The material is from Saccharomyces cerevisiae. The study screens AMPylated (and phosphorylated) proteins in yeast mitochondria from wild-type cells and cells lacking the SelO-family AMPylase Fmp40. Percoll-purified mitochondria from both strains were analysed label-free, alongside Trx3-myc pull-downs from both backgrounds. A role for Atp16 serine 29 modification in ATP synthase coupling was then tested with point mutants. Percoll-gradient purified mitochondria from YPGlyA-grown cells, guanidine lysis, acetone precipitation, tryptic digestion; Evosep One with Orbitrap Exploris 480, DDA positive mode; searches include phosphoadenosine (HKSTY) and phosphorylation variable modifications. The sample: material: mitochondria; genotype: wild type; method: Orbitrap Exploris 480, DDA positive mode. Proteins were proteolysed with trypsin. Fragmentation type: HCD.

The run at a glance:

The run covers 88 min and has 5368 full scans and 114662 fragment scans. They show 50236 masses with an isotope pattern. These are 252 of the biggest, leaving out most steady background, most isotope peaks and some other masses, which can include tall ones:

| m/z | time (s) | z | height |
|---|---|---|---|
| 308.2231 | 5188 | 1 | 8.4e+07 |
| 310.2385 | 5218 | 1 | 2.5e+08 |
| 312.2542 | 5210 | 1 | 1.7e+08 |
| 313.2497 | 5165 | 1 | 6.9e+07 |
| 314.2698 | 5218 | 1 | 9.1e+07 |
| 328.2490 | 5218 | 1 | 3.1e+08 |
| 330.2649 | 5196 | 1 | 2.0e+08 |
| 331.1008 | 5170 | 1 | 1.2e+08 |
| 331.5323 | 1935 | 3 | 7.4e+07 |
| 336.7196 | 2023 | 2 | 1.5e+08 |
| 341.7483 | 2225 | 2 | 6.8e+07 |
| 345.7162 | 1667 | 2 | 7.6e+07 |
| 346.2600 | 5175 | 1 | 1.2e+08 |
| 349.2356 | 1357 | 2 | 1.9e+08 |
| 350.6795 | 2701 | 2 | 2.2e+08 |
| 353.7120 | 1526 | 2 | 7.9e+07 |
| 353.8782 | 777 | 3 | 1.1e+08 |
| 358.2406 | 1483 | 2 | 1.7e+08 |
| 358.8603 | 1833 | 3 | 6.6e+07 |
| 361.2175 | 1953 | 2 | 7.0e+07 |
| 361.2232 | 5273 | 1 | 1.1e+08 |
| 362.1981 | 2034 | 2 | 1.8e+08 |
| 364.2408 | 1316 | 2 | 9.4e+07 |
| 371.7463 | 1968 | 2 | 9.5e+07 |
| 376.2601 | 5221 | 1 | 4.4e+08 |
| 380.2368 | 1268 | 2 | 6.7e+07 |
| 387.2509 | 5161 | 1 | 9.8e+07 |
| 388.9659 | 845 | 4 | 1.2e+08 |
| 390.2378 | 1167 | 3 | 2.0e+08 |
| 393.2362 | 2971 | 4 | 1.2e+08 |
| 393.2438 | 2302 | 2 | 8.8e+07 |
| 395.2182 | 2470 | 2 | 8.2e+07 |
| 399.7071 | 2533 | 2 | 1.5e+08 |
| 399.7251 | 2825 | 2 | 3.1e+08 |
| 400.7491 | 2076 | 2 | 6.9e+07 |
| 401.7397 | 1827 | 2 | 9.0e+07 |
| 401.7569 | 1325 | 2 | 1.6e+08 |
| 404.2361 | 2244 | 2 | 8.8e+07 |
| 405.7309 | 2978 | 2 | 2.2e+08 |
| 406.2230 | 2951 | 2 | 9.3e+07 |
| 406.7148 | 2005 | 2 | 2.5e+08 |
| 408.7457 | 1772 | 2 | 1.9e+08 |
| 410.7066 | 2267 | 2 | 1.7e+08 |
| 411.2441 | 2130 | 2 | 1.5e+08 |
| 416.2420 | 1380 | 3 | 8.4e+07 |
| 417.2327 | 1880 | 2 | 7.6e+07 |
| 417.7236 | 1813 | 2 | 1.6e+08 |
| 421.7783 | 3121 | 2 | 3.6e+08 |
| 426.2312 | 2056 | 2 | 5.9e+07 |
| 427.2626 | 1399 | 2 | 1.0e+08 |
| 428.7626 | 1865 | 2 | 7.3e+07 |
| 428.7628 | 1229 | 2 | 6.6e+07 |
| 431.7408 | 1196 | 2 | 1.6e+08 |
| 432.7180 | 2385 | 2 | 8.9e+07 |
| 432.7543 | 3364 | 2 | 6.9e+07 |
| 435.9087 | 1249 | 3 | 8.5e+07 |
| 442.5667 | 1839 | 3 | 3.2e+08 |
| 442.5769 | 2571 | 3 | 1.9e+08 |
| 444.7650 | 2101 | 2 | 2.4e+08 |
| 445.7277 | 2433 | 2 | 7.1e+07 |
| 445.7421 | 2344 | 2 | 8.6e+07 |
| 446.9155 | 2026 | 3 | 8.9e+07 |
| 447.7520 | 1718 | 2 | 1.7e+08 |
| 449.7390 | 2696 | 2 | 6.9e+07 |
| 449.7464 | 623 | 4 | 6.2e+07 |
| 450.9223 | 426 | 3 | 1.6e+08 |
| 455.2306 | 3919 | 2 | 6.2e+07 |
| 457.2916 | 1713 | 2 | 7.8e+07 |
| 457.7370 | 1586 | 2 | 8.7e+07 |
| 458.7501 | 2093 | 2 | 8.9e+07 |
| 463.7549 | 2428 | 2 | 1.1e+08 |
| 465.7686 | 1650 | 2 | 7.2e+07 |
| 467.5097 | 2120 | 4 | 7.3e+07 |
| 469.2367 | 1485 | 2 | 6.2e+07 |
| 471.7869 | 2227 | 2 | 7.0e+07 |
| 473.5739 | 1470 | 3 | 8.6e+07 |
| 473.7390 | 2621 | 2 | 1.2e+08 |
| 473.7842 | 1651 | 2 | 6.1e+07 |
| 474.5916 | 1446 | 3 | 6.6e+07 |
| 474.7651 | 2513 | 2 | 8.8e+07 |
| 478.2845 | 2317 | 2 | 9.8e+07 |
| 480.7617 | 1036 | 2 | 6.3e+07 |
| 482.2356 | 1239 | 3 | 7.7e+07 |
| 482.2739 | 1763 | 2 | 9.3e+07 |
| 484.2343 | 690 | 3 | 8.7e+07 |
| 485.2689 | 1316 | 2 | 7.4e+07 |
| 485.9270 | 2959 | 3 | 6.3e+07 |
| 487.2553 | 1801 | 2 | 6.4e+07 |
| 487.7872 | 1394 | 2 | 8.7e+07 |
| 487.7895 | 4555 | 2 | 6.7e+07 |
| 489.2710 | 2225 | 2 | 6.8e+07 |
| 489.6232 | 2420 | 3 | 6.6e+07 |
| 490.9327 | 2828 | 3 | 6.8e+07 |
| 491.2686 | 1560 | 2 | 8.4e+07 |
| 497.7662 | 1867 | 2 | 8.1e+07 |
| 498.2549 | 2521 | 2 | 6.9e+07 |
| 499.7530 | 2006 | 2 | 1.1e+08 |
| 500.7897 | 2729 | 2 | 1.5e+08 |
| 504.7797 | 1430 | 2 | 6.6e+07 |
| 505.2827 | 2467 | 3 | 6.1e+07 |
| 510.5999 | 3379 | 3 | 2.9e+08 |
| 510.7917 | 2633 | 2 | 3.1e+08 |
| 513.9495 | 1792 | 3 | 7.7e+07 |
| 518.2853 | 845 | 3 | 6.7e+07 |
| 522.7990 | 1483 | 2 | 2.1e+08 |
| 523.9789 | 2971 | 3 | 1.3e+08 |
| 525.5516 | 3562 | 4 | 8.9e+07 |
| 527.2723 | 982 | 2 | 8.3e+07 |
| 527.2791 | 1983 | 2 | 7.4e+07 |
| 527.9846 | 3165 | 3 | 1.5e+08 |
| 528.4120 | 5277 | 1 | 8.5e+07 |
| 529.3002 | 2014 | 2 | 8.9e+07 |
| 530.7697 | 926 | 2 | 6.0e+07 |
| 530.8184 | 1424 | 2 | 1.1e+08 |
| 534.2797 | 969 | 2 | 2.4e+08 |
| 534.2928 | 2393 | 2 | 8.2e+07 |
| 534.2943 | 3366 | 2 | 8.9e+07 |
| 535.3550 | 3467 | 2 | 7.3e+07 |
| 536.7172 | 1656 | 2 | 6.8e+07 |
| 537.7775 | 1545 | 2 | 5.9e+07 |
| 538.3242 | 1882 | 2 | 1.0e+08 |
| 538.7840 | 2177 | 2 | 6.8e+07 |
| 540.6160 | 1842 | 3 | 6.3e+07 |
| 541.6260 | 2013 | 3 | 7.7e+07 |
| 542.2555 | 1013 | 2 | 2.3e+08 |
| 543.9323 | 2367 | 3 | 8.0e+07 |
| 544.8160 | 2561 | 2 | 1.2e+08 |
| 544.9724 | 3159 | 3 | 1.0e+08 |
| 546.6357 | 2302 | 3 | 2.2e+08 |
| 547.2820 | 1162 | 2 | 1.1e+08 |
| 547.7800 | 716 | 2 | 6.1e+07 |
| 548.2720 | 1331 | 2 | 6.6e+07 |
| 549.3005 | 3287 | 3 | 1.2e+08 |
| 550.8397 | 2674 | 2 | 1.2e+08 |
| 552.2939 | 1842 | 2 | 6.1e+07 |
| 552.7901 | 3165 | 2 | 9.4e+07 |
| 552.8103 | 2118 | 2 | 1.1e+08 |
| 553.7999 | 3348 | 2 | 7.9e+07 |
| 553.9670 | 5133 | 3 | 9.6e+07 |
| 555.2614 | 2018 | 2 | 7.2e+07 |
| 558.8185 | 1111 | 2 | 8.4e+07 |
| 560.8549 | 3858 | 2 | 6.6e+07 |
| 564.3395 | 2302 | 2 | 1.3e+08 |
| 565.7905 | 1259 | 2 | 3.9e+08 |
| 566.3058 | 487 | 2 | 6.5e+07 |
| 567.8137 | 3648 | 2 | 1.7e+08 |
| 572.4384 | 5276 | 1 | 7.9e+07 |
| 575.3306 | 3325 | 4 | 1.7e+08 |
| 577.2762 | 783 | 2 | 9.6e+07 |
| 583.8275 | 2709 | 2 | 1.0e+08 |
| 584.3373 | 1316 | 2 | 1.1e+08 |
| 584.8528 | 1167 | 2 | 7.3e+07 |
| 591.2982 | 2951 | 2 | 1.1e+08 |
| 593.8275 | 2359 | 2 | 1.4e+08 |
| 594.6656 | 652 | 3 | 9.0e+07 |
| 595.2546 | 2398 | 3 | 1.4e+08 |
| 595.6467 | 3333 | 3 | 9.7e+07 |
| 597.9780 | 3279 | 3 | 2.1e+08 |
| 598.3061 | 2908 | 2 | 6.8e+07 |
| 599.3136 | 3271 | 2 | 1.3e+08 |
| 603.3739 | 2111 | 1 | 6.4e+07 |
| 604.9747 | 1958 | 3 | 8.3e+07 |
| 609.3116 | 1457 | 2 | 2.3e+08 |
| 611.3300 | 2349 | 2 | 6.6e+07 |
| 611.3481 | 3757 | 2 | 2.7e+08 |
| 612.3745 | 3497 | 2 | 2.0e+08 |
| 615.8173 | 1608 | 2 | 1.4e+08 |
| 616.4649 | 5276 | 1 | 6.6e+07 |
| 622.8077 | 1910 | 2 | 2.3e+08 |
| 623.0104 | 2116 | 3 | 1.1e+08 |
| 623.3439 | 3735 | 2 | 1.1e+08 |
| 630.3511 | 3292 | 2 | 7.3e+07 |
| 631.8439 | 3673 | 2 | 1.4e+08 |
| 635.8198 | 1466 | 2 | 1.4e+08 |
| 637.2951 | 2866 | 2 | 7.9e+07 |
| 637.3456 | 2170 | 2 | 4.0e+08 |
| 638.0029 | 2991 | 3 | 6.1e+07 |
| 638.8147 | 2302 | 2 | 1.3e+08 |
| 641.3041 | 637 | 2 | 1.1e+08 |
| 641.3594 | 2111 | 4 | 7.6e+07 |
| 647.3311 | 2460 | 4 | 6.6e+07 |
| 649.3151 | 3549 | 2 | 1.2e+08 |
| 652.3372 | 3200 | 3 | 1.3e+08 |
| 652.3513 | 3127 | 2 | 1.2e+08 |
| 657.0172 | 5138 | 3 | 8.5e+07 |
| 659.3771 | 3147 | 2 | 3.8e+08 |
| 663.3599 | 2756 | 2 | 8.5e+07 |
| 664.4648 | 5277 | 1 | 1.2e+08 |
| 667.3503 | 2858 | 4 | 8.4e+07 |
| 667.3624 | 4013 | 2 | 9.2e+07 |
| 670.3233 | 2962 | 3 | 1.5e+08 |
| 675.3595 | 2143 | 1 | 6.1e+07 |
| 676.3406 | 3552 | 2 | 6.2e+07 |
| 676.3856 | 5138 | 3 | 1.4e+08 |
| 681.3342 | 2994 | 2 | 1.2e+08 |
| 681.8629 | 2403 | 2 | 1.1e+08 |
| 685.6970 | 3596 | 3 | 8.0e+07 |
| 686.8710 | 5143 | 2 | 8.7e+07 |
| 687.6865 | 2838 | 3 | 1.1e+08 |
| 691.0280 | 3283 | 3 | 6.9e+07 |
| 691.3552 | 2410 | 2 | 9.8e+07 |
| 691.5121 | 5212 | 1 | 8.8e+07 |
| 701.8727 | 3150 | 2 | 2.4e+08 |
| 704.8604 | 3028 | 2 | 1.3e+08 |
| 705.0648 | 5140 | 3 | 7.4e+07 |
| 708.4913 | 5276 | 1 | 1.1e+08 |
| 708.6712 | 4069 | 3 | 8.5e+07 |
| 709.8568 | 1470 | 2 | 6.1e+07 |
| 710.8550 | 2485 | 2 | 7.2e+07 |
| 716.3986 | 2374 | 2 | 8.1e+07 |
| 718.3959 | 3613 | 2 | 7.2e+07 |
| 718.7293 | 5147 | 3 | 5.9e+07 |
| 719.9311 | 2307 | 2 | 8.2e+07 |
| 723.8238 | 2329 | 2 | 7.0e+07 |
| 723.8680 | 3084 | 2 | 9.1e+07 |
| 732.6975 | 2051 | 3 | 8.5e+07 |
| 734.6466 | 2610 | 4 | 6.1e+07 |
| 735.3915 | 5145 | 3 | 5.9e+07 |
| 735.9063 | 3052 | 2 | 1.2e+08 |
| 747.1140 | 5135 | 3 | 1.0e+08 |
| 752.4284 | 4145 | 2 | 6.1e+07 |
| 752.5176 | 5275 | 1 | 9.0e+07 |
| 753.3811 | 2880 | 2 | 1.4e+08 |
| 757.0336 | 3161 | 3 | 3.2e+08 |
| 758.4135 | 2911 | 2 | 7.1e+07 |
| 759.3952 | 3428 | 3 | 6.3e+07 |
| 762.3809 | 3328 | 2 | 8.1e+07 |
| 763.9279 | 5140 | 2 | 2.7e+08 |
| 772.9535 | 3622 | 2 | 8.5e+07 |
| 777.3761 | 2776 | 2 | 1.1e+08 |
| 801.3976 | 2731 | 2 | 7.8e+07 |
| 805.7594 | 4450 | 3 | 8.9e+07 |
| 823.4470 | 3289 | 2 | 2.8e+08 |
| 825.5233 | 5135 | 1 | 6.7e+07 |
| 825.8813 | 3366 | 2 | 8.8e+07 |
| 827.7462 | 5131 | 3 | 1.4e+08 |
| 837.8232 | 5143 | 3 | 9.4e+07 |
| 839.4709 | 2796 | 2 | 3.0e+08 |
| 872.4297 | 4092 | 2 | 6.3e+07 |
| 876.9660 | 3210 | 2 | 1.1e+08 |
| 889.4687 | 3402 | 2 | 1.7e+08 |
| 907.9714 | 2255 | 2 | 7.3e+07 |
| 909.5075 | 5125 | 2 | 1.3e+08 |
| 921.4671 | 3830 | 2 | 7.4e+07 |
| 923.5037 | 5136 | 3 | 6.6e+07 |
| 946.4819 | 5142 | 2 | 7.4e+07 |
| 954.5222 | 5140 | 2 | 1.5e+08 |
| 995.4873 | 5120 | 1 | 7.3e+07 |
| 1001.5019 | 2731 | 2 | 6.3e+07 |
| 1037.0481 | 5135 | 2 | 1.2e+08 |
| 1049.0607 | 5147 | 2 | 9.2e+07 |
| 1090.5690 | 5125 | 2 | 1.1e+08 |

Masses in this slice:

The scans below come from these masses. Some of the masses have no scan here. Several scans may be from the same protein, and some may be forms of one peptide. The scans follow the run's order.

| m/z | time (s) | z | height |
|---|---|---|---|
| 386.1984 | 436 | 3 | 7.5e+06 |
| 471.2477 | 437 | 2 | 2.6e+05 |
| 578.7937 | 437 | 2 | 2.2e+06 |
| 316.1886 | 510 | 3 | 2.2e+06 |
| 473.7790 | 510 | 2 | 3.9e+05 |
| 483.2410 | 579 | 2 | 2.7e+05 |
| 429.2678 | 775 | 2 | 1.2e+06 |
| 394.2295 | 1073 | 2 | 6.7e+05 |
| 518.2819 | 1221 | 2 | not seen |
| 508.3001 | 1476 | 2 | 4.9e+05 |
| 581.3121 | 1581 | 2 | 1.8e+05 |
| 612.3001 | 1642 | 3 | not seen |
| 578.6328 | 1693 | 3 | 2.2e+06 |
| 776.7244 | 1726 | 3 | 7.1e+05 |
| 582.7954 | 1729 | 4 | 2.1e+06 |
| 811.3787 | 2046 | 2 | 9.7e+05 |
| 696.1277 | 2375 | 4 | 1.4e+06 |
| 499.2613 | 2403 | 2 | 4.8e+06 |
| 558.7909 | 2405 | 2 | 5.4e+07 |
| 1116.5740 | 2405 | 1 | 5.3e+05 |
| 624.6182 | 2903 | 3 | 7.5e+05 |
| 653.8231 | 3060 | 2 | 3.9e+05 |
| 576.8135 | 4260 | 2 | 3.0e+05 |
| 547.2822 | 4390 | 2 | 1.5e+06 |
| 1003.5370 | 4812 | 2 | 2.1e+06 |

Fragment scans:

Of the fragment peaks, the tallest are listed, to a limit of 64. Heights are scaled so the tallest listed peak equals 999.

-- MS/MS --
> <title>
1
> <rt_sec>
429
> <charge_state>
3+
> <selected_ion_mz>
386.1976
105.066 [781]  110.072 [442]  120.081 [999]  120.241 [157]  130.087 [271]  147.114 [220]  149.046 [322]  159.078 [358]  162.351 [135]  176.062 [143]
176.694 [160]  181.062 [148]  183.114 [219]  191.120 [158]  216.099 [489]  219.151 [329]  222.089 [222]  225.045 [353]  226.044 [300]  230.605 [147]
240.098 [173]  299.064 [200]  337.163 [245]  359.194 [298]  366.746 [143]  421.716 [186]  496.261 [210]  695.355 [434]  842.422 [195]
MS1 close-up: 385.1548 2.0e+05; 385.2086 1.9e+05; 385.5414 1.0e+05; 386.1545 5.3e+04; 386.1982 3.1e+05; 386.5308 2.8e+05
Ions assigned:
ion	m/z
y1 +K	147.11
y3 +PD	359.19
y4 +H	496.26
y6 +AQ	695.36
y7 +F	842.42
y7++	421.72
b2 +SQ	216.10
y1-NH3	130.09
int(AQH)	337.16
immonium H	110.07
immonium F	120.08
Best match: SQVFAQHPDK (confidence 0.99)
Source protein: ARS-binding factor 2, mitochondrial (ABF2, Q02486)

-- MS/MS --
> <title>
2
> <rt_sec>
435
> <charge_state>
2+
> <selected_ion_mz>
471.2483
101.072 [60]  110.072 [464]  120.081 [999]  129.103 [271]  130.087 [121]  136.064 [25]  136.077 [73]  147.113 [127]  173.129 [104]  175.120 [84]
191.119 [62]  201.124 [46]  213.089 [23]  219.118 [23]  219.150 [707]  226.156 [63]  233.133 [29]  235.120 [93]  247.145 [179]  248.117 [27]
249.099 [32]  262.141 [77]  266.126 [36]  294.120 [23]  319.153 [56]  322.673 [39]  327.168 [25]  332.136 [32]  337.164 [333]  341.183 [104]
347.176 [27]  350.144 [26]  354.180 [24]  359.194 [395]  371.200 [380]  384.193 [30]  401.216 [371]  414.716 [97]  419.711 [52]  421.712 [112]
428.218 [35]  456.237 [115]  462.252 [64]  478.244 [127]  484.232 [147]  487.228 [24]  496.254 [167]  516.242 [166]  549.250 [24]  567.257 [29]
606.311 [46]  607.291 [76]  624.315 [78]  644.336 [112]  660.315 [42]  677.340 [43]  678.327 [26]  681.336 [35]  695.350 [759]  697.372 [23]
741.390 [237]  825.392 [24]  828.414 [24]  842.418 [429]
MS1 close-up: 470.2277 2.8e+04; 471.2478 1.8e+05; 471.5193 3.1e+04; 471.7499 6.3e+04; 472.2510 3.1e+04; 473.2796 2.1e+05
Compared with scan 1, this peptide measures about 215.09 Da lighter. The two peak together, so the shorter may have broken off the longer in the ion source. Shared peaks include scan 1's y1, y3, y4, y6, y7 and y7++.
Ions assigned:
ion	m/z
y1 +K	147.11
y2 +D	262.14
y3 +P	359.19
y4 +H	496.25
y5 +Q	624.32
y6 +A	695.35
y7 +F	842.42
y7++	421.71
b2 +VF	247.15
y1-H2O	129.10
y1-NH3	130.09
y3-H2O	341.18
y4-H2O	478.24
y5-NH3	607.29
y6-H2O	677.34
y6-NH3	678.33
y7-NH3	825.39
a2	219.15
int(PD)	213.09
int(HP)	235.12
int(QH)	266.13
int(AQH)	337.16
int(FAQH)	484.23
immonium Q	101.07
immonium H	110.07
immonium F	120.08
Best match: VFAQHPDK (confidence 0.99)
Source protein: ARS-binding factor 2, mitochondrial (ABF2, Q02486)

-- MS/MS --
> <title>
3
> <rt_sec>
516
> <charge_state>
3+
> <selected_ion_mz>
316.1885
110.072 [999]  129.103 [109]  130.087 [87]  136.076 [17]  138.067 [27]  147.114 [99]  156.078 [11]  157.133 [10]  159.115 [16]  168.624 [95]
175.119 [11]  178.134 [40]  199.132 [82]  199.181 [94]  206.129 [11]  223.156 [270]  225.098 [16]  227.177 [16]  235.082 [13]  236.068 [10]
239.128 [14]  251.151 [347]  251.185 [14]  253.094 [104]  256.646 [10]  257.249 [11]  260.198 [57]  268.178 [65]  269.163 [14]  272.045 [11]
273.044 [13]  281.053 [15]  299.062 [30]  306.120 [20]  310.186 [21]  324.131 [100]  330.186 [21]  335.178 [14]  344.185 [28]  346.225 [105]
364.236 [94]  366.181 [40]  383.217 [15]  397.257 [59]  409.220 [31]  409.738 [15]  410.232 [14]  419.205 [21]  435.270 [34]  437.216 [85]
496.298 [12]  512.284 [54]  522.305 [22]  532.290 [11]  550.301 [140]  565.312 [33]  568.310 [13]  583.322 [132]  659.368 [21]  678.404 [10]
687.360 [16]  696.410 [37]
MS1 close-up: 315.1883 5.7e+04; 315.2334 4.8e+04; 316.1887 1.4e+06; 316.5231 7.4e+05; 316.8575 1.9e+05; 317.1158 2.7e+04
Ions assigned:
ion	m/z
y1 +K	147.11
y2 +L	260.20
y3 +H	397.26
y3++	199.13
y4 +D	512.28
y4++	256.65
y5 +A	583.32
y6 +I	696.41
b2 +HL	251.15
b3 +I	364.24
b4 +A	435.27
b5 +D	550.30
b6 +H	687.36
b6++	344.19
y1-H2O	129.10
y1-NH3	130.09
y5-H2O	565.31
b3-H2O	346.23
b5-H2O	532.29
b6-H2O++	335.18
a2	223.16
a5	522.31
a6	659.37
precursor-H2O+++	310.19
int(LI-CO)	199.18
int(DH-CO)	225.10
int(LI)	227.18
int(DH)	253.09
int(ADH)	324.13
int(DHL)	366.18
int(IADH)	437.22
immonium H	110.07
Best match: HLIADHLK (confidence 0.99)
Source protein: Mitochondrial protein import protein ZIM17 (ZIM17, P42844)

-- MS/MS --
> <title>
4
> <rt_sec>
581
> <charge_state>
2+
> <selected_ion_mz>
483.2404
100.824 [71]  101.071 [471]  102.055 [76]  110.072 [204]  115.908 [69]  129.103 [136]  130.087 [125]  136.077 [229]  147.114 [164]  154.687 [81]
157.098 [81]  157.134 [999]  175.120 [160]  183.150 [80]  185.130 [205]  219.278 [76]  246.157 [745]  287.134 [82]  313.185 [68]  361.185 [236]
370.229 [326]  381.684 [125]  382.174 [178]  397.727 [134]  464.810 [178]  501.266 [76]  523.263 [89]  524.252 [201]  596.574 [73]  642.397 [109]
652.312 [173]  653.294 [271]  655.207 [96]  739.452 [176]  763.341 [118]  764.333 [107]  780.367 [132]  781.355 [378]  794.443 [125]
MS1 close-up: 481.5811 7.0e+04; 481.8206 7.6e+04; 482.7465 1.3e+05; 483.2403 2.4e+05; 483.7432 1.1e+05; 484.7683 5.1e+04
Ions assigned:
ion	m/z
y1 +R	175.12
y2 +A	246.16
y3 +N(deam)	361.19
y4 +Y	524.25
y5 +E	653.29
y6 +Q	781.36
b2 +AI	185.13
b3 +Q	313.19
y6-H2O	763.34
y6-NH3	764.33
y6-H2O++	382.17
a2	157.13
immonium Q	101.07
immonium E	102.06
immonium Y	136.08
Best match: AIQEYN(deam)AR (confidence 0.99)
Source protein: ARS-binding factor 2, mitochondrial (ABF2, Q02486)

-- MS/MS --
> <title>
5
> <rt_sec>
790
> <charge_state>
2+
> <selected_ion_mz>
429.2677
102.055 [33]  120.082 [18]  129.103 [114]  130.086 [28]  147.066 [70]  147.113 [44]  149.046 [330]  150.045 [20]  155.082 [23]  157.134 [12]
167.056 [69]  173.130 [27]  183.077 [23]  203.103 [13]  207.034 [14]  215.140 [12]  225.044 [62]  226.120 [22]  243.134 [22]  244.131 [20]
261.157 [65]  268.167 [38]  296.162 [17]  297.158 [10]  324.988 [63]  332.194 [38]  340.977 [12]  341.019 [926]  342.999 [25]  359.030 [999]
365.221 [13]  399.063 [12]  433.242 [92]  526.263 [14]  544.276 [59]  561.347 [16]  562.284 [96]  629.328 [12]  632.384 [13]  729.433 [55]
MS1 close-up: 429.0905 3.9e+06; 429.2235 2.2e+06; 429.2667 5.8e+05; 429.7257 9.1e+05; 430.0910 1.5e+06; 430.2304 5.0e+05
Ions assigned:
ion	m/z
y1 +K	147.11
y5	561.35
y6 +A	632.38
y7 +P	729.43
y7++	365.22
y1-H2O	129.10
y1-NH3	130.09
immonium F	120.08
Best match: KPAGPFIK (confidence 0.90)
Source protein: ARS-binding factor 2, mitochondrial (ABF2, Q02486)

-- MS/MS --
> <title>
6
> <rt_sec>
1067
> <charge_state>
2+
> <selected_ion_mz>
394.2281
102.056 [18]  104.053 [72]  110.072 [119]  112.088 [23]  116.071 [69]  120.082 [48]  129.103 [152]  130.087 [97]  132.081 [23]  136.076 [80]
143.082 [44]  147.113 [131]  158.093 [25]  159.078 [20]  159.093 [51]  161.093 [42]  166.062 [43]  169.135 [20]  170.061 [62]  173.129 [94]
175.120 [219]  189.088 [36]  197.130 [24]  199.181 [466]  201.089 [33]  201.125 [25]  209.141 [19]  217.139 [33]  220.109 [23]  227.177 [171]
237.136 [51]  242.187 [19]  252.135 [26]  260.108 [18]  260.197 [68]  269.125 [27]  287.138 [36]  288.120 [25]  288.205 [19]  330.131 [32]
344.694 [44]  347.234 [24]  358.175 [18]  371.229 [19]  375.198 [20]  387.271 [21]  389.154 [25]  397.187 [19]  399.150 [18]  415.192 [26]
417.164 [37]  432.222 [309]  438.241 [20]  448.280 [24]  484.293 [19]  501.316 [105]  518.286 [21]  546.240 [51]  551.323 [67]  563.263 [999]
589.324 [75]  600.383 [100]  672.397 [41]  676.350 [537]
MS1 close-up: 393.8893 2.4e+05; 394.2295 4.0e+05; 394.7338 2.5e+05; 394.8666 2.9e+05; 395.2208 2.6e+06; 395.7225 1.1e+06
Ions assigned:
ion	m/z
y1 +K	147.11
y4 +GSF	438.24
y5 +L	551.32
y6++ +H	344.69
b2 +VH	237.14
y1-H2O	129.10
y1-NH3	130.09
a2	209.14
immonium H	110.07
immonium F	120.08
Best match: VHLGSFK (confidence 0.90)
Source protein: Mitochondrial protein import protein ZIM17 (ZIM17, P42844)

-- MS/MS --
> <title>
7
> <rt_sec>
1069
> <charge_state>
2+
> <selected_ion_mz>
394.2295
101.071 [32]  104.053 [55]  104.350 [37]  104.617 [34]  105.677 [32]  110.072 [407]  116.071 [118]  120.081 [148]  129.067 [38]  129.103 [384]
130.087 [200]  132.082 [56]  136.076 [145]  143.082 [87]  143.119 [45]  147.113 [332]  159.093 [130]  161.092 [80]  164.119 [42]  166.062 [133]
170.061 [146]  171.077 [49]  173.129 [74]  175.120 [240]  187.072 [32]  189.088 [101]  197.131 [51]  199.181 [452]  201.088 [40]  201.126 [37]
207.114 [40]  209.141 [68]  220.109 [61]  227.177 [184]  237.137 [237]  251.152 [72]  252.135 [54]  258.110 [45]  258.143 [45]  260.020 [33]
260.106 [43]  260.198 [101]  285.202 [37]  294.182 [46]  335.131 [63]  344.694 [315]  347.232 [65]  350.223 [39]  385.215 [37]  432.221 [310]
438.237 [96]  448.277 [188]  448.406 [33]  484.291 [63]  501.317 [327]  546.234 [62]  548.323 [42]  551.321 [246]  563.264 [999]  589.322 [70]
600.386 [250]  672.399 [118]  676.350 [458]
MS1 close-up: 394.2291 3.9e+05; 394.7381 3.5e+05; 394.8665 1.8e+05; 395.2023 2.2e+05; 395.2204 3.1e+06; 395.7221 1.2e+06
Same precursor as scan 6 and at about the same time. Shared peaks include that scan's b2, y1, y4, y5 and y6++.
Ions assigned:
ion	m/z
y1 +K	147.11
y2 +F	294.18
y4 +GS	438.24
y5 +L	551.32
y6++ +H	344.69
b2 +VH	237.14
b3 +L	350.22
y1-H2O	129.10
y1-NH3	130.09
a2	209.14
immonium H	110.07
immonium F	120.08
Best match: VHLGSFK (confidence 0.98)
Source protein: Mitochondrial protein import protein ZIM17 (ZIM17, P42844)

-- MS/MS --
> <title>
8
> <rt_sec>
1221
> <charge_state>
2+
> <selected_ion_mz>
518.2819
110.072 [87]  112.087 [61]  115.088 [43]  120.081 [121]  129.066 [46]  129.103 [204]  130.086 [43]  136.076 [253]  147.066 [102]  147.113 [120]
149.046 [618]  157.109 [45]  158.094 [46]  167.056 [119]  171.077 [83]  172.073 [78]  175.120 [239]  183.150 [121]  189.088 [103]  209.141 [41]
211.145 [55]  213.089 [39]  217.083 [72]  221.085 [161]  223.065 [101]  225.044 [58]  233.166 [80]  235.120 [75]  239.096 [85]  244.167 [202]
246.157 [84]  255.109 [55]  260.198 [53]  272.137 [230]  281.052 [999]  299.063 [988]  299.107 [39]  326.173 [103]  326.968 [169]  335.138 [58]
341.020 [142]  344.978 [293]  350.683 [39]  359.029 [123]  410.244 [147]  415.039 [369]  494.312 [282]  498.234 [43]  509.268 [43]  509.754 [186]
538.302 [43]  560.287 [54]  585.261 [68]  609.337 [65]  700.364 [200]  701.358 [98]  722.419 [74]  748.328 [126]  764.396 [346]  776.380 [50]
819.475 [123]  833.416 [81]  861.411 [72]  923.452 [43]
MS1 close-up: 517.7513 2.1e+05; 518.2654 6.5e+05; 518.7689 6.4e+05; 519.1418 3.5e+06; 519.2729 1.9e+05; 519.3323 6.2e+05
Ions assigned:
ion	m/z
y1 +K	147.11
y2 +I	260.20
y4 +PH	494.31
y5 +D	609.34
y6 +L	722.42
y7 +P	819.48
y7++	410.24
b2 +TD	217.08
y1-H2O	129.10
y1-NH3	130.09
a2	189.09
immonium H	110.07
Best match: TDPLDPHIK (confidence 0.90)
Source protein: Altered inheritance of mitochondria protein 32 (AIM32, Q04689)
Likely also present: RDPESYLR, 2+, precursor 518.27. Ions: y1 175.12, b2 272.14, b4 498.23, y4 538.30, b5 585.26, b6 748.33, y6 764.40, b7 861.41

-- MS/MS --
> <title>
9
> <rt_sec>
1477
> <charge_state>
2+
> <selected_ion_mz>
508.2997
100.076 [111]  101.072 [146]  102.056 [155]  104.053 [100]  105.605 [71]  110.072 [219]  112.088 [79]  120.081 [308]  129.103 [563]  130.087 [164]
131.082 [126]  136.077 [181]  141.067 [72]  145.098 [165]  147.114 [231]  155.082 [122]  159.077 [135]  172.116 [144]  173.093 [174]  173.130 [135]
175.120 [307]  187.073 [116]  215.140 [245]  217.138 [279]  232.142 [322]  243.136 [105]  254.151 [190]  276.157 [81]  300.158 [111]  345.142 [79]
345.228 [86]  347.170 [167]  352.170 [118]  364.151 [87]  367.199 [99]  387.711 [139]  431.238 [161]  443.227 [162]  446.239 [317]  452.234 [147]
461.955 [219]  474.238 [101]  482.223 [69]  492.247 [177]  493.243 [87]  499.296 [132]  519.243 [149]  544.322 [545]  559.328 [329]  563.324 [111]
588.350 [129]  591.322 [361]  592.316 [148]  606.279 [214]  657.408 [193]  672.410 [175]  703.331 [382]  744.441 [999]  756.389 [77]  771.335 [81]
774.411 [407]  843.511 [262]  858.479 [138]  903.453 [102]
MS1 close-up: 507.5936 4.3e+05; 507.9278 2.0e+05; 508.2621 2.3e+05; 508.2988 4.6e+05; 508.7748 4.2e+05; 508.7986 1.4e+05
Ions assigned:
ion	m/z
y1 +R	175.12
y3 +QQ	431.24
y4 +I	544.32
y5 +I	657.41
y6 +S	744.44
y7 +V	843.51
b2 +AT	173.09
b2-H2O	155.08
b3-H2O	254.15
a2	145.10
precursor-H2O++	499.30
immonium Q	101.07
immonium R-NH3	112.09
Best match: ATVSIIQQR (confidence 0.99)
Source protein: CCR4-associated factor 4 (CAF4, A6ZZZ8)
Likely also present: KTFDVINPSNEEK, 3+, precursor 507.59. Ions: y1 147.11, y2 276.16, b4 492.25, y4 519.24, b5 591.32, y5 606.28, y6 703.33

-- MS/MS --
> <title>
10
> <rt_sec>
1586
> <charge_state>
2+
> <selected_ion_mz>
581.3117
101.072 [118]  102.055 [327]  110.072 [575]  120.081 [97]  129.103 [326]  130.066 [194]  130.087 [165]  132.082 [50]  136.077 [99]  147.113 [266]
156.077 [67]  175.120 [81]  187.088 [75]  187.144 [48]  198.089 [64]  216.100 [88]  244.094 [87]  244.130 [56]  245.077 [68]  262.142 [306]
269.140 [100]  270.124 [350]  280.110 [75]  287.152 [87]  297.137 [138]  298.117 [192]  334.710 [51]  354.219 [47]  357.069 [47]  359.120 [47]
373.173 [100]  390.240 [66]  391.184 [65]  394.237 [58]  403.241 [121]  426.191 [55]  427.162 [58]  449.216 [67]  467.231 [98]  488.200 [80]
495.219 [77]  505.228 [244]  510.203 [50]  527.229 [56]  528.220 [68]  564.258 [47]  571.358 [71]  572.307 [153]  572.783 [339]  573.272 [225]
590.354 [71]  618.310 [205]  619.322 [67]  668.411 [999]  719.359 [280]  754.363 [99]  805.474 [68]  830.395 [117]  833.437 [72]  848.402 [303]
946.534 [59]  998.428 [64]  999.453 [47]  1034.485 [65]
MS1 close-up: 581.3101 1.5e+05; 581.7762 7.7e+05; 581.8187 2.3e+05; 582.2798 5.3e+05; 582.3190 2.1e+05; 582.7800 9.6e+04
Ions assigned:
ion	m/z
y1 +K	147.11
y2 +D	262.14
y3 +K	390.24
y5 +SI	590.35
y7 +DQ	833.44
y8 +L	946.53
b2 +QS	216.10
y1-H2O	129.10
y1-NH3	130.09
y2-H2O	244.13
b2-H2O	198.09
b4-H2O	426.19
b7-H2O	754.36
a1	101.07
precursor-H2O++	572.31
Best match: QSLDQSIKDK (confidence 0.99)
Source protein: ARS-binding factor 2, mitochondrial (ABF2, Q02486)

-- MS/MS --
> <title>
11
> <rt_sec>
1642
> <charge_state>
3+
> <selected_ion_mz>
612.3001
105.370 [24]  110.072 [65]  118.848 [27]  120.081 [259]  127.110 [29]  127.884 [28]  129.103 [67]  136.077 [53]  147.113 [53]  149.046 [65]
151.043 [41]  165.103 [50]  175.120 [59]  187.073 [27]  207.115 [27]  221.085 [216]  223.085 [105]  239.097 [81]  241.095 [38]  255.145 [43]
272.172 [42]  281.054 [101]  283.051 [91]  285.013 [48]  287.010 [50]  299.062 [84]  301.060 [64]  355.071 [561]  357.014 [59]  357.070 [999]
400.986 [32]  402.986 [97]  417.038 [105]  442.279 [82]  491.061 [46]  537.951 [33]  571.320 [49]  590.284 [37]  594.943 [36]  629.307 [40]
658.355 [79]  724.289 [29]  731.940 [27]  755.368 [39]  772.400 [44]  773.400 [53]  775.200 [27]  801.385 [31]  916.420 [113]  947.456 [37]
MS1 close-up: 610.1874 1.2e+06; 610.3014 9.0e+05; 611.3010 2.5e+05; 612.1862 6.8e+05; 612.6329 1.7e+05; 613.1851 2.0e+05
Ions assigned:
ion	m/z
y1 +R	175.12
y2 +P	272.17
y4 +GL	442.28
y5 +E	571.32
y6 +S	658.36
y7 +N	772.40
b6	629.31
b8 +TA	801.39
b9 +D	916.42
y2-NH3	255.15
y7-NH3	755.37
immonium F	120.08
Best match: GRVNDSTADFNSEGLPR (confidence 0.99)
Source protein: Methionyl-tRNA formyltransferase, mitochondrial (FMT1, P32785)

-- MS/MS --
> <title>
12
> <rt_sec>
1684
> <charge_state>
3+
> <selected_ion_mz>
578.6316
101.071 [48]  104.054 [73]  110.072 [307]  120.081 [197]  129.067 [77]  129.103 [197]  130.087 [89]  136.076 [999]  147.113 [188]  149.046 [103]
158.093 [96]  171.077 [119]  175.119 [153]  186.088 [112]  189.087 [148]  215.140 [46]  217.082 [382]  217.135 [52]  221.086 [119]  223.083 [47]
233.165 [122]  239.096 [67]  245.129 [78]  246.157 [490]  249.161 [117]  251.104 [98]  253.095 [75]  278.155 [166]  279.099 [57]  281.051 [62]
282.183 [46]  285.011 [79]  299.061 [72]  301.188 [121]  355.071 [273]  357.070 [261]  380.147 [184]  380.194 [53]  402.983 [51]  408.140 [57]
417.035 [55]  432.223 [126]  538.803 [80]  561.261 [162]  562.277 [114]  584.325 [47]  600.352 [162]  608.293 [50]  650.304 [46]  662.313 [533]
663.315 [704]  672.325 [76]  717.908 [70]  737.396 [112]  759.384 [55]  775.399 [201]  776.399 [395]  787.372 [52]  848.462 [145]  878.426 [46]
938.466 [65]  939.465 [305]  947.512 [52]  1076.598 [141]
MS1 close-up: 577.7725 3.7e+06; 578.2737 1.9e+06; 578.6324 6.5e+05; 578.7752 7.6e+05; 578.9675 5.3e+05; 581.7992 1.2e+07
Ions assigned:
ion	m/z
y1 +K	147.11
y2 +M	278.16
y7	848.46
y8 +V	947.51
b5	650.30
b6 +H	787.37
b10++	608.29
b11++ +Q	672.33
y1-H2O	129.10
y1-NH3	130.09
b11-H2O++	663.32
a2	233.17
immonium Q	101.07
immonium M	104.05
immonium H	110.07
immonium F	120.08
Best match: IFHDHHVTVEQLMK (confidence 0.99)
Source protein: Mitochondrial protein import protein ZIM17 (ZIM17, P42844)
Likely also present: TDYLTEADAR, 2+, precursor 577.77. Ions: y1 175.12, b2 217.08, y2 246.16, b3 380.15, y4 432.22, y5 561.26, y6 662.31, y7 775.40, y8 938.47

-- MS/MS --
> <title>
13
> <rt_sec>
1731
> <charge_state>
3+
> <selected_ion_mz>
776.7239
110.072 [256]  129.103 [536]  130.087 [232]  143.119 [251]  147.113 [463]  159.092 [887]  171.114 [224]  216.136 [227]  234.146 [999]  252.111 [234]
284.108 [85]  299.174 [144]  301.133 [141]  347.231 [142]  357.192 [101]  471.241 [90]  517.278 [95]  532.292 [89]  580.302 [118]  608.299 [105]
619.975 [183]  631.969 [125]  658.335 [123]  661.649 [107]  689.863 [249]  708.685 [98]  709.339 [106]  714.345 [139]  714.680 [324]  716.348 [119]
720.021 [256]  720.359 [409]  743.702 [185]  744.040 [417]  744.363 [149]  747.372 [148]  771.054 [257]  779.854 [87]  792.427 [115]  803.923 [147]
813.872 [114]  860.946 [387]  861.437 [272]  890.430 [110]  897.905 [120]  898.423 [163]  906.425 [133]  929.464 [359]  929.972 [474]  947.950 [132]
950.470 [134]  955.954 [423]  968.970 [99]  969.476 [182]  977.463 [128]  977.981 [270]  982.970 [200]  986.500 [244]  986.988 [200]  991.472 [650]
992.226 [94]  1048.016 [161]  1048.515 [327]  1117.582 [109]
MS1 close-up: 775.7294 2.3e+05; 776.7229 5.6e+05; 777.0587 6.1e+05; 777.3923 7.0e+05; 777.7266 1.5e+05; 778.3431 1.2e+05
Ions assigned:
ion	m/z
y1 +K	147.11
y2 +S	234.15
y3 +I	347.23
y7	792.43
y12++	689.86
y13++ +D	747.37
y14++ +L	803.92
y15++ +N	860.95
y16++ +H	929.46
y17++ +N	986.50
y18+++ +W	720.02
y19+++ +A	743.70
b2 +VA	171.11
b3 +W	357.19
b4 +N	471.24
b5 +H	608.30
b8 +NLD	950.47
b16++	955.95
b17++ +A	991.47
b18++ +I	1048.02
y1-H2O	129.10
y1-NH3	130.09
y2-H2O	216.14
y17-NH3++	977.98
b15-NH3++	890.43
b17-NH3++	982.97
a2	143.12
a5	580.30
precursor-NH3+++	771.05
int(NH)	252.11
int(NAI)	299.17
int(WN)	301.13
immonium H	110.07
immonium W	159.09
y18+++ isotope	720.36
y19+++ isotope	744.04
y16++ isotope	929.97
b18++ isotope	1048.52
Best match: VAWNHNLDTNTNRPYNAISK (confidence 0.99)
Source protein: Altered inheritance of mitochondria protein 32 (AIM32, Q04689)

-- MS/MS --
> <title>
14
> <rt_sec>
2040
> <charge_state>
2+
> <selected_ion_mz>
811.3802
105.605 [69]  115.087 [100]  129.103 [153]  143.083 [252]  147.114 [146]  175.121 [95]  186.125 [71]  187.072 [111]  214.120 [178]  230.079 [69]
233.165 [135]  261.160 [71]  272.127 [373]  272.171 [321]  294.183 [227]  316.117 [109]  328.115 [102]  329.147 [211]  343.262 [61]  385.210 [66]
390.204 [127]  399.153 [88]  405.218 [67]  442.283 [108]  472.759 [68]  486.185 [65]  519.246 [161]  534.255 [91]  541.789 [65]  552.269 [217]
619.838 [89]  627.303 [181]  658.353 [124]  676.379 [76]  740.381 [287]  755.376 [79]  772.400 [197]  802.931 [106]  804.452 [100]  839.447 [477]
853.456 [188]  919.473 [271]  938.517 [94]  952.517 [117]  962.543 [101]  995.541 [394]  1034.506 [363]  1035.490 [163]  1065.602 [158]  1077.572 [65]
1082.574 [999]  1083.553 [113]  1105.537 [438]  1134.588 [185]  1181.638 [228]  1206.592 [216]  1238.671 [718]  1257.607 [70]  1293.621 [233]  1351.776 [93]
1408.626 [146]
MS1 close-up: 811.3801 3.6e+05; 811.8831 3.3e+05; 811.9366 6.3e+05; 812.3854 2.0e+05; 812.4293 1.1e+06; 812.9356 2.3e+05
Relative to scan 11, the neutral mass is about 213.13 Da lighter. Recurring here: scan 11's y1, y2, y4, y6 and y7.
Ions assigned:
ion	m/z
y1 +R	175.12
y2 +P	272.17
y4 +GL	442.28
y6 +SE	658.35
y7 +N	772.40
y8 +F	919.47
y9 +D	1034.51
y10 +A	1105.54
y11 +T	1206.59
y12 +S	1293.62
y13 +D	1408.63
b2 +VN	214.12
b3 +D	329.15
y7-NH3	755.38
b4-NH3	399.15
a2	186.13
Best match: VNDSTADFNSEGLPR (confidence 0.99)
Source protein: Methionyl-tRNA formyltransferase, mitochondrial (FMT1, P32785)
Likely also present: AAEIGVSGVVLSNHGGR, 2+, precursor 811.94. Ions: b2 143.08, b3 272.13, b4 385.21, y6 627.30, y7 740.38, y10 995.54, y11 1082.57, y13 1238.67

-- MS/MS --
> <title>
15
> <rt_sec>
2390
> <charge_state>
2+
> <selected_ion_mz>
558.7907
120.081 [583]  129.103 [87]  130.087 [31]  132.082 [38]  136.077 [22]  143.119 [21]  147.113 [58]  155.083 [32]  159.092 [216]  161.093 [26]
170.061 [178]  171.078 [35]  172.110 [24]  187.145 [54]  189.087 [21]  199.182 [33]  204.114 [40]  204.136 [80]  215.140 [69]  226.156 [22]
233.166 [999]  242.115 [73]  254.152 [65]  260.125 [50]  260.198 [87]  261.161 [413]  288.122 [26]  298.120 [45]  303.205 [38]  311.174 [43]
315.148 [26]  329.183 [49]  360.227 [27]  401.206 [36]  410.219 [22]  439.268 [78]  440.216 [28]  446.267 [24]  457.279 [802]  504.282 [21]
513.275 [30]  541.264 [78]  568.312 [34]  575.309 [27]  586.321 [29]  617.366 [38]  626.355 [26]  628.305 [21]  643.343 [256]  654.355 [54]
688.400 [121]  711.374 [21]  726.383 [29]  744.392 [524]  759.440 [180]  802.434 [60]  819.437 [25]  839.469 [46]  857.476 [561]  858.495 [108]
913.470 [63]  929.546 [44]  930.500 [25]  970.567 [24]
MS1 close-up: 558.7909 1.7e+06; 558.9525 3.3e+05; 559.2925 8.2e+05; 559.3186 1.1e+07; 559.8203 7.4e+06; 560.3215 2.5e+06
Ions assigned:
ion	m/z
y1 +K	147.11
y2 +I	260.20
y4 +AD	446.27
y5 +E	575.31
y6 +L	688.40
y7 +N	802.43
y8 +Q	930.50
b2 +WQ	315.15
y1-H2O	129.10
y1-NH3	130.09
y8-NH3	913.47
b2-NH3	298.12
immonium W	159.09
Best match: WQNLEADIK (confidence 0.90)
Source protein: ARS-binding factor 2, mitochondrial (ABF2, Q02486)
Likely also present: FIITGEPGVGK, 2+, precursor 559.32. Ions: y2 204.14, b2 261.16, y3 303.21, y4 360.23, y5 457.28, y6 586.32, y7 643.34, y8 744.39, y9 857.48, y10 970.57

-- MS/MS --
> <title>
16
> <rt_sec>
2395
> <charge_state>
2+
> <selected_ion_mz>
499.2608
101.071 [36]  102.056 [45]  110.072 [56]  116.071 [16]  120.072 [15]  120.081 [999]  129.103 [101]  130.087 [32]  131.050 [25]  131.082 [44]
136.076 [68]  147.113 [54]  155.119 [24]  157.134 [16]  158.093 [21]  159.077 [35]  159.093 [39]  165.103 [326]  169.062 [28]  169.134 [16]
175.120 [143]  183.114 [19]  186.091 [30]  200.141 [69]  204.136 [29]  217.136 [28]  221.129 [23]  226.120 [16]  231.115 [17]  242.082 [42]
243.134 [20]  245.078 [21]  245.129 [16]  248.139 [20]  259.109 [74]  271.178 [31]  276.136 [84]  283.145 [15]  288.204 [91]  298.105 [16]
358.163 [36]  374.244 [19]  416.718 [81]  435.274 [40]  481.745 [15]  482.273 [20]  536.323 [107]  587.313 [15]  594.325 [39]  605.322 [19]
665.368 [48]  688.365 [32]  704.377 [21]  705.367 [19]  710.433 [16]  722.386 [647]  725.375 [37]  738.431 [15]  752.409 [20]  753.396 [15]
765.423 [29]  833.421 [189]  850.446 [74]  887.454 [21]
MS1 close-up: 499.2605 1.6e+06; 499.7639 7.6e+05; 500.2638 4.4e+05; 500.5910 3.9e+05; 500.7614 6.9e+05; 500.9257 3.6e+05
Ions assigned:
ion	m/z
y1 +R	175.12
y2 +L	288.20
y3 +F	435.27
y4 +T	536.32
y5 +E	665.37
y6 +G	722.39
y7 +Q	850.45
b2 +FQ	276.14
y1-NH3	158.09
y2-NH3	271.18
y6-H2O	704.38
y6-NH3	705.37
y7-NH3	833.42
y7-H2O++	416.72
b2-NH3	259.11
a2	248.14
immonium Q	101.07
immonium E	102.06
immonium F	120.08
Best match: FQGETFLR (confidence 0.99)
Source protein: Altered inheritance of mitochondria protein 32 (AIM32, Q04689)

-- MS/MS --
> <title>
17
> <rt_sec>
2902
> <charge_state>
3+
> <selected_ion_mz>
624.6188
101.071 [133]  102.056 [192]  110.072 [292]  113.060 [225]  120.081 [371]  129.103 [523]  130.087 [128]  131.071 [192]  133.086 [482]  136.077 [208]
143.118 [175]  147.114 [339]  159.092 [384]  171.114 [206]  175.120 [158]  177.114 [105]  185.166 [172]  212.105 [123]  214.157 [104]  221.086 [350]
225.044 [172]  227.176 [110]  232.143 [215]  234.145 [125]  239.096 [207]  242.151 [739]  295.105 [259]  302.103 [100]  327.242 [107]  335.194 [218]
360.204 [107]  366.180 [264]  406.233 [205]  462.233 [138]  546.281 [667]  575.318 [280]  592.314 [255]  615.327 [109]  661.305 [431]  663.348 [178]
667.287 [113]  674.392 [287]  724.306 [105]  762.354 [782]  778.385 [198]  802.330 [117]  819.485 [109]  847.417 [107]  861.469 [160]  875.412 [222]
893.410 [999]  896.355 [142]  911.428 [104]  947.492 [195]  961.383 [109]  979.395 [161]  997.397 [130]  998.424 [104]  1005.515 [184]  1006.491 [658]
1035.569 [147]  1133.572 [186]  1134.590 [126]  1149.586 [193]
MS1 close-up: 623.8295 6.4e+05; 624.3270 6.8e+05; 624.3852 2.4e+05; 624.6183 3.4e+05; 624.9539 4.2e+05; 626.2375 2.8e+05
Ions assigned:
ion	m/z
y1 +R	175.12
y2 +G	232.14
y3 +Q	360.20
y4 +W	546.28
y5 +D	661.31
y6 +T	762.35
b3 +LDH	366.18
b5 +WD	667.29
b6 +G	724.31
b8 +N(deam)G	896.36
b9 +T	997.40
b9-H2O	979.40
immonium Q	101.07
immonium H	110.07
immonium W	159.09
Best match: LDHWDGN(deam)GTLTDWQGR (confidence 0.90)
Source protein: Bis(5'-adenosyl)-triphosphatase (HNT2, P49775)

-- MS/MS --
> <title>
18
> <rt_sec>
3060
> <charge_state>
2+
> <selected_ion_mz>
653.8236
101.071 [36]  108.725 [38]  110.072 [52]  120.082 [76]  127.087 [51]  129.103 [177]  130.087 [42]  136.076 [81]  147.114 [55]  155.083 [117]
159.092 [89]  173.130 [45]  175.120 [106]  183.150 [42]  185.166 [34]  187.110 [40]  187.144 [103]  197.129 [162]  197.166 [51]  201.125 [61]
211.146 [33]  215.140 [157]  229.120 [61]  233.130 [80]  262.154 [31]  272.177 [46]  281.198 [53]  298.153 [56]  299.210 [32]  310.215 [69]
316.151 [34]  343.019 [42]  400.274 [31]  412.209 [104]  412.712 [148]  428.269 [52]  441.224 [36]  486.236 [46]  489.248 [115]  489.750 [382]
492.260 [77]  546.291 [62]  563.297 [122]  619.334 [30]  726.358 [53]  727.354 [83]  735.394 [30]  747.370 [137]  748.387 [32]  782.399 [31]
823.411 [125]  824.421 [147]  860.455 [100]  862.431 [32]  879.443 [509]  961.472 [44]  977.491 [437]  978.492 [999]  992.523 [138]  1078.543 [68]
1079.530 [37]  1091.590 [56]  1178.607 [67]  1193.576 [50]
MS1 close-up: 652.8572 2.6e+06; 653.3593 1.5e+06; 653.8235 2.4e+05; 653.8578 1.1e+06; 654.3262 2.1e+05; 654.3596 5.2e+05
Ions assigned:
ion	m/z
y1 +R	175.12
y2 +S	262.15
y6	747.37
y7 +I	860.46
y9 +SM	1078.54
b2 +LD	229.12
b3 +S	316.15
a2	201.13
Best match: LDSMINELESR (confidence 0.90)
Source protein: CCR4-associated factor 4 (CAF4, A6ZZZ8)

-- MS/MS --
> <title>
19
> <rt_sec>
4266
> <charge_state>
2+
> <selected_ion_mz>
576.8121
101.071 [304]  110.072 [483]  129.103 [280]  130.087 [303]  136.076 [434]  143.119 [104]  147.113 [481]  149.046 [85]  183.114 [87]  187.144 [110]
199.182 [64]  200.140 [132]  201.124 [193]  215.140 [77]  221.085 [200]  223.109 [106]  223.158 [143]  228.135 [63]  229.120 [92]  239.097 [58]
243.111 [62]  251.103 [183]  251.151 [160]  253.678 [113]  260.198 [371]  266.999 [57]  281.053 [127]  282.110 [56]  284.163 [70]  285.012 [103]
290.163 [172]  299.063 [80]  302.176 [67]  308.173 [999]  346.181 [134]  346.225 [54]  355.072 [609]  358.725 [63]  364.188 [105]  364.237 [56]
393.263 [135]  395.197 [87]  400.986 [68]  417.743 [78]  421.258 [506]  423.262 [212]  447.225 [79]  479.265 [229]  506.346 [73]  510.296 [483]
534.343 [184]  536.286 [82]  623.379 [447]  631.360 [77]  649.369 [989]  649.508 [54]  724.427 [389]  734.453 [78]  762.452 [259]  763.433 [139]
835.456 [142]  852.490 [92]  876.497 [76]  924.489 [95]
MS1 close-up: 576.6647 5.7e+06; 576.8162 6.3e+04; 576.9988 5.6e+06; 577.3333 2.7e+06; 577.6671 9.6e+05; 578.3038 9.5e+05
Ions assigned: none
Best match: unidentified

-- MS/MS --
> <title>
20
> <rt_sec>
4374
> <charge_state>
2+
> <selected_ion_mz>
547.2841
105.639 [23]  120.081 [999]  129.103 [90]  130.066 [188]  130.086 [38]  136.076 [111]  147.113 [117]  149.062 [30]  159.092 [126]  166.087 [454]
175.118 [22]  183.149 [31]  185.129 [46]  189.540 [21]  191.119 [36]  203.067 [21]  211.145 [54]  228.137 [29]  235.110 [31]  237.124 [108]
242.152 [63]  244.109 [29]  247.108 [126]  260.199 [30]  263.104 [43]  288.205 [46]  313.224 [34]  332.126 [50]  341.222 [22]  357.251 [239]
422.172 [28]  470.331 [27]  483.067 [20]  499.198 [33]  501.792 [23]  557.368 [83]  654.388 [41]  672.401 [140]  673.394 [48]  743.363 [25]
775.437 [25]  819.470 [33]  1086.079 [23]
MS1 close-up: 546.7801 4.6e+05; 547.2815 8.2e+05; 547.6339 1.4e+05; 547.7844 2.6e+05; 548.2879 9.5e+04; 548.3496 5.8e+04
Ions assigned:
ion	m/z
y1 +K	147.11
y2 +L	260.20
y3 +P	357.25
y4 +L	470.33
y5 +S	557.37
y6 +D	672.40
y7 +F	819.47
b3 +(pyro)-QYF	422.17
y1-H2O	129.10
y1-NH3	130.09
y6-H2O	654.39
a2	247.11
int(LP-CO)	183.15
int(DS)	203.07
int(LP)	211.15
int(FD-CO)	235.11
int(FD)	263.10
immonium F	120.08
immonium Y	136.08
Best match: (pyro)-QYFDSLPLK (confidence 0.99)
Source protein: Large ribosomal subunit protein mL59 (MRPL25, P23369)

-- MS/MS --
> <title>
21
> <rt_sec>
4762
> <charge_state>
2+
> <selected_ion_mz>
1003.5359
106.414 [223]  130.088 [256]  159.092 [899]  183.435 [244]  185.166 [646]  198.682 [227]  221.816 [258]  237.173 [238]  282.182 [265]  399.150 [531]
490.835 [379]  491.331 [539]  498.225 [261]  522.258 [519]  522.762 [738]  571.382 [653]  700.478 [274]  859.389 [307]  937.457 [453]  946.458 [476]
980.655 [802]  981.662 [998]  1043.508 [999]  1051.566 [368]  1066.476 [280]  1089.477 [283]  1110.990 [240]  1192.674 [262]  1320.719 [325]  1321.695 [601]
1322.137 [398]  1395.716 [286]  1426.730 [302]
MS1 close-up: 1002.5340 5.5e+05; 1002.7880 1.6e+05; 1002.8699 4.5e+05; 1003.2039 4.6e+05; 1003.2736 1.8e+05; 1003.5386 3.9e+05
Ions assigned:
ion	m/z
y10	1192.67
y11 +E	1321.70
b9	1043.51
b9++	522.26
y1-NH3	130.09
b9++ isotope	522.76
Best match: EEPLSKEETEAFKVQLK via the M+1 peak (confidence 0.45)
Source protein: Cleavage factor two protein 2 (CFT2, Q12102), if the peptide is right

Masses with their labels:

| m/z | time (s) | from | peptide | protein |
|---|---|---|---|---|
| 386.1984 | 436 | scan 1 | SQVFAQHPDK | ABF2 |
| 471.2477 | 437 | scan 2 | VFAQHPDK | ABF2 |
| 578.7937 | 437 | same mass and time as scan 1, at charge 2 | SQVFAQHPDK | ABF2 |
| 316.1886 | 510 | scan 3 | HLIADHLK | ZIM17 |
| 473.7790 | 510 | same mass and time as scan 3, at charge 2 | HLIADHLK | ZIM17 |
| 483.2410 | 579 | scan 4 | AIQEYN(deam)AR | ABF2 |
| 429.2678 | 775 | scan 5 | KPAGPFIK | ABF2 |
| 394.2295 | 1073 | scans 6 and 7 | VHLGSFK | ZIM17 |
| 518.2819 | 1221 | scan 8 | TDPLDPHIK | AIM32 |
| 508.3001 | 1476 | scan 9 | ATVSIIQQR | CAF4 |
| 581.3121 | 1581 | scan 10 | QSLDQSIKDK | ABF2 |
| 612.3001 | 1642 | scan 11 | GRVNDSTADFNSEGLPR | FMT1 |
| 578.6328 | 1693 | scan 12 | IFHDHHVTVEQLMK | ZIM17 |
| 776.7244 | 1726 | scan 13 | VAWNHNLDTNTNRPYNAISK | AIM32 |
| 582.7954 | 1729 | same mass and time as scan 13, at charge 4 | VAWNHNLDTNTNRPYNAISK | AIM32 |
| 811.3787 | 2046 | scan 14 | VNDSTADFNSEGLPR | FMT1 |
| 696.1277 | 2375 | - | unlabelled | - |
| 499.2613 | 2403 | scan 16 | FQGETFLR | AIM32 |
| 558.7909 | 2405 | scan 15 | WQNLEADIK | ABF2 |
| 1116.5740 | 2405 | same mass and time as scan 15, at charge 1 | WQNLEADIK | ABF2 |
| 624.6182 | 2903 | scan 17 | LDHWDGN(deam)GTLTDWQGR | HNT2 |
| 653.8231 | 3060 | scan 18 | LDSMINELESR | CAF4 |
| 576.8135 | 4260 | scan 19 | unlabelled | - |
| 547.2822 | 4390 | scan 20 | (pyro)-QYFDSLPLK | MRPL25 |
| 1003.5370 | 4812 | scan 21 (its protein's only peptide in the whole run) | EEPLSKEETEAFKVQLK via the M+1 peak (only a guess) | CFT2, if the peptide is right (rests on one peptide) |

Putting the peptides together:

- Scans 1, 2, 4, 5, 10 and 15: 6 peptides of ARS-binding factor 2, mitochondrial (ABF2, Q02486). These scans cover residues 81-89, 118-125, 132-141, 155-164 and 172-179 of its 183 residues.
- Scans 3, 6, 7 and 12: 3 peptides of Mitochondrial protein import protein ZIM17 (ZIM17, P42844). These scans cover residues 57-63 and 107-128 of its 174 residues.
- Scans 8, 13 and 16: 3 peptides of Altered inheritance of mitochondria protein 32 (AIM32, Q04689). These scans cover residues 51-59, 86-105 and 200-207 of its 311 residues.
- Scans 9 and 18: 2 peptides of CCR4-associated factor 4 (CAF4, A6ZZZ8). These scans cover residues 116-124 and 189-199 of its 645 residues.
- Scans 11 and 14: 2 peptides of Methionyl-tRNA formyltransferase, mitochondrial (FMT1, P32785). These scans cover residues 214-230 of its 401 residues.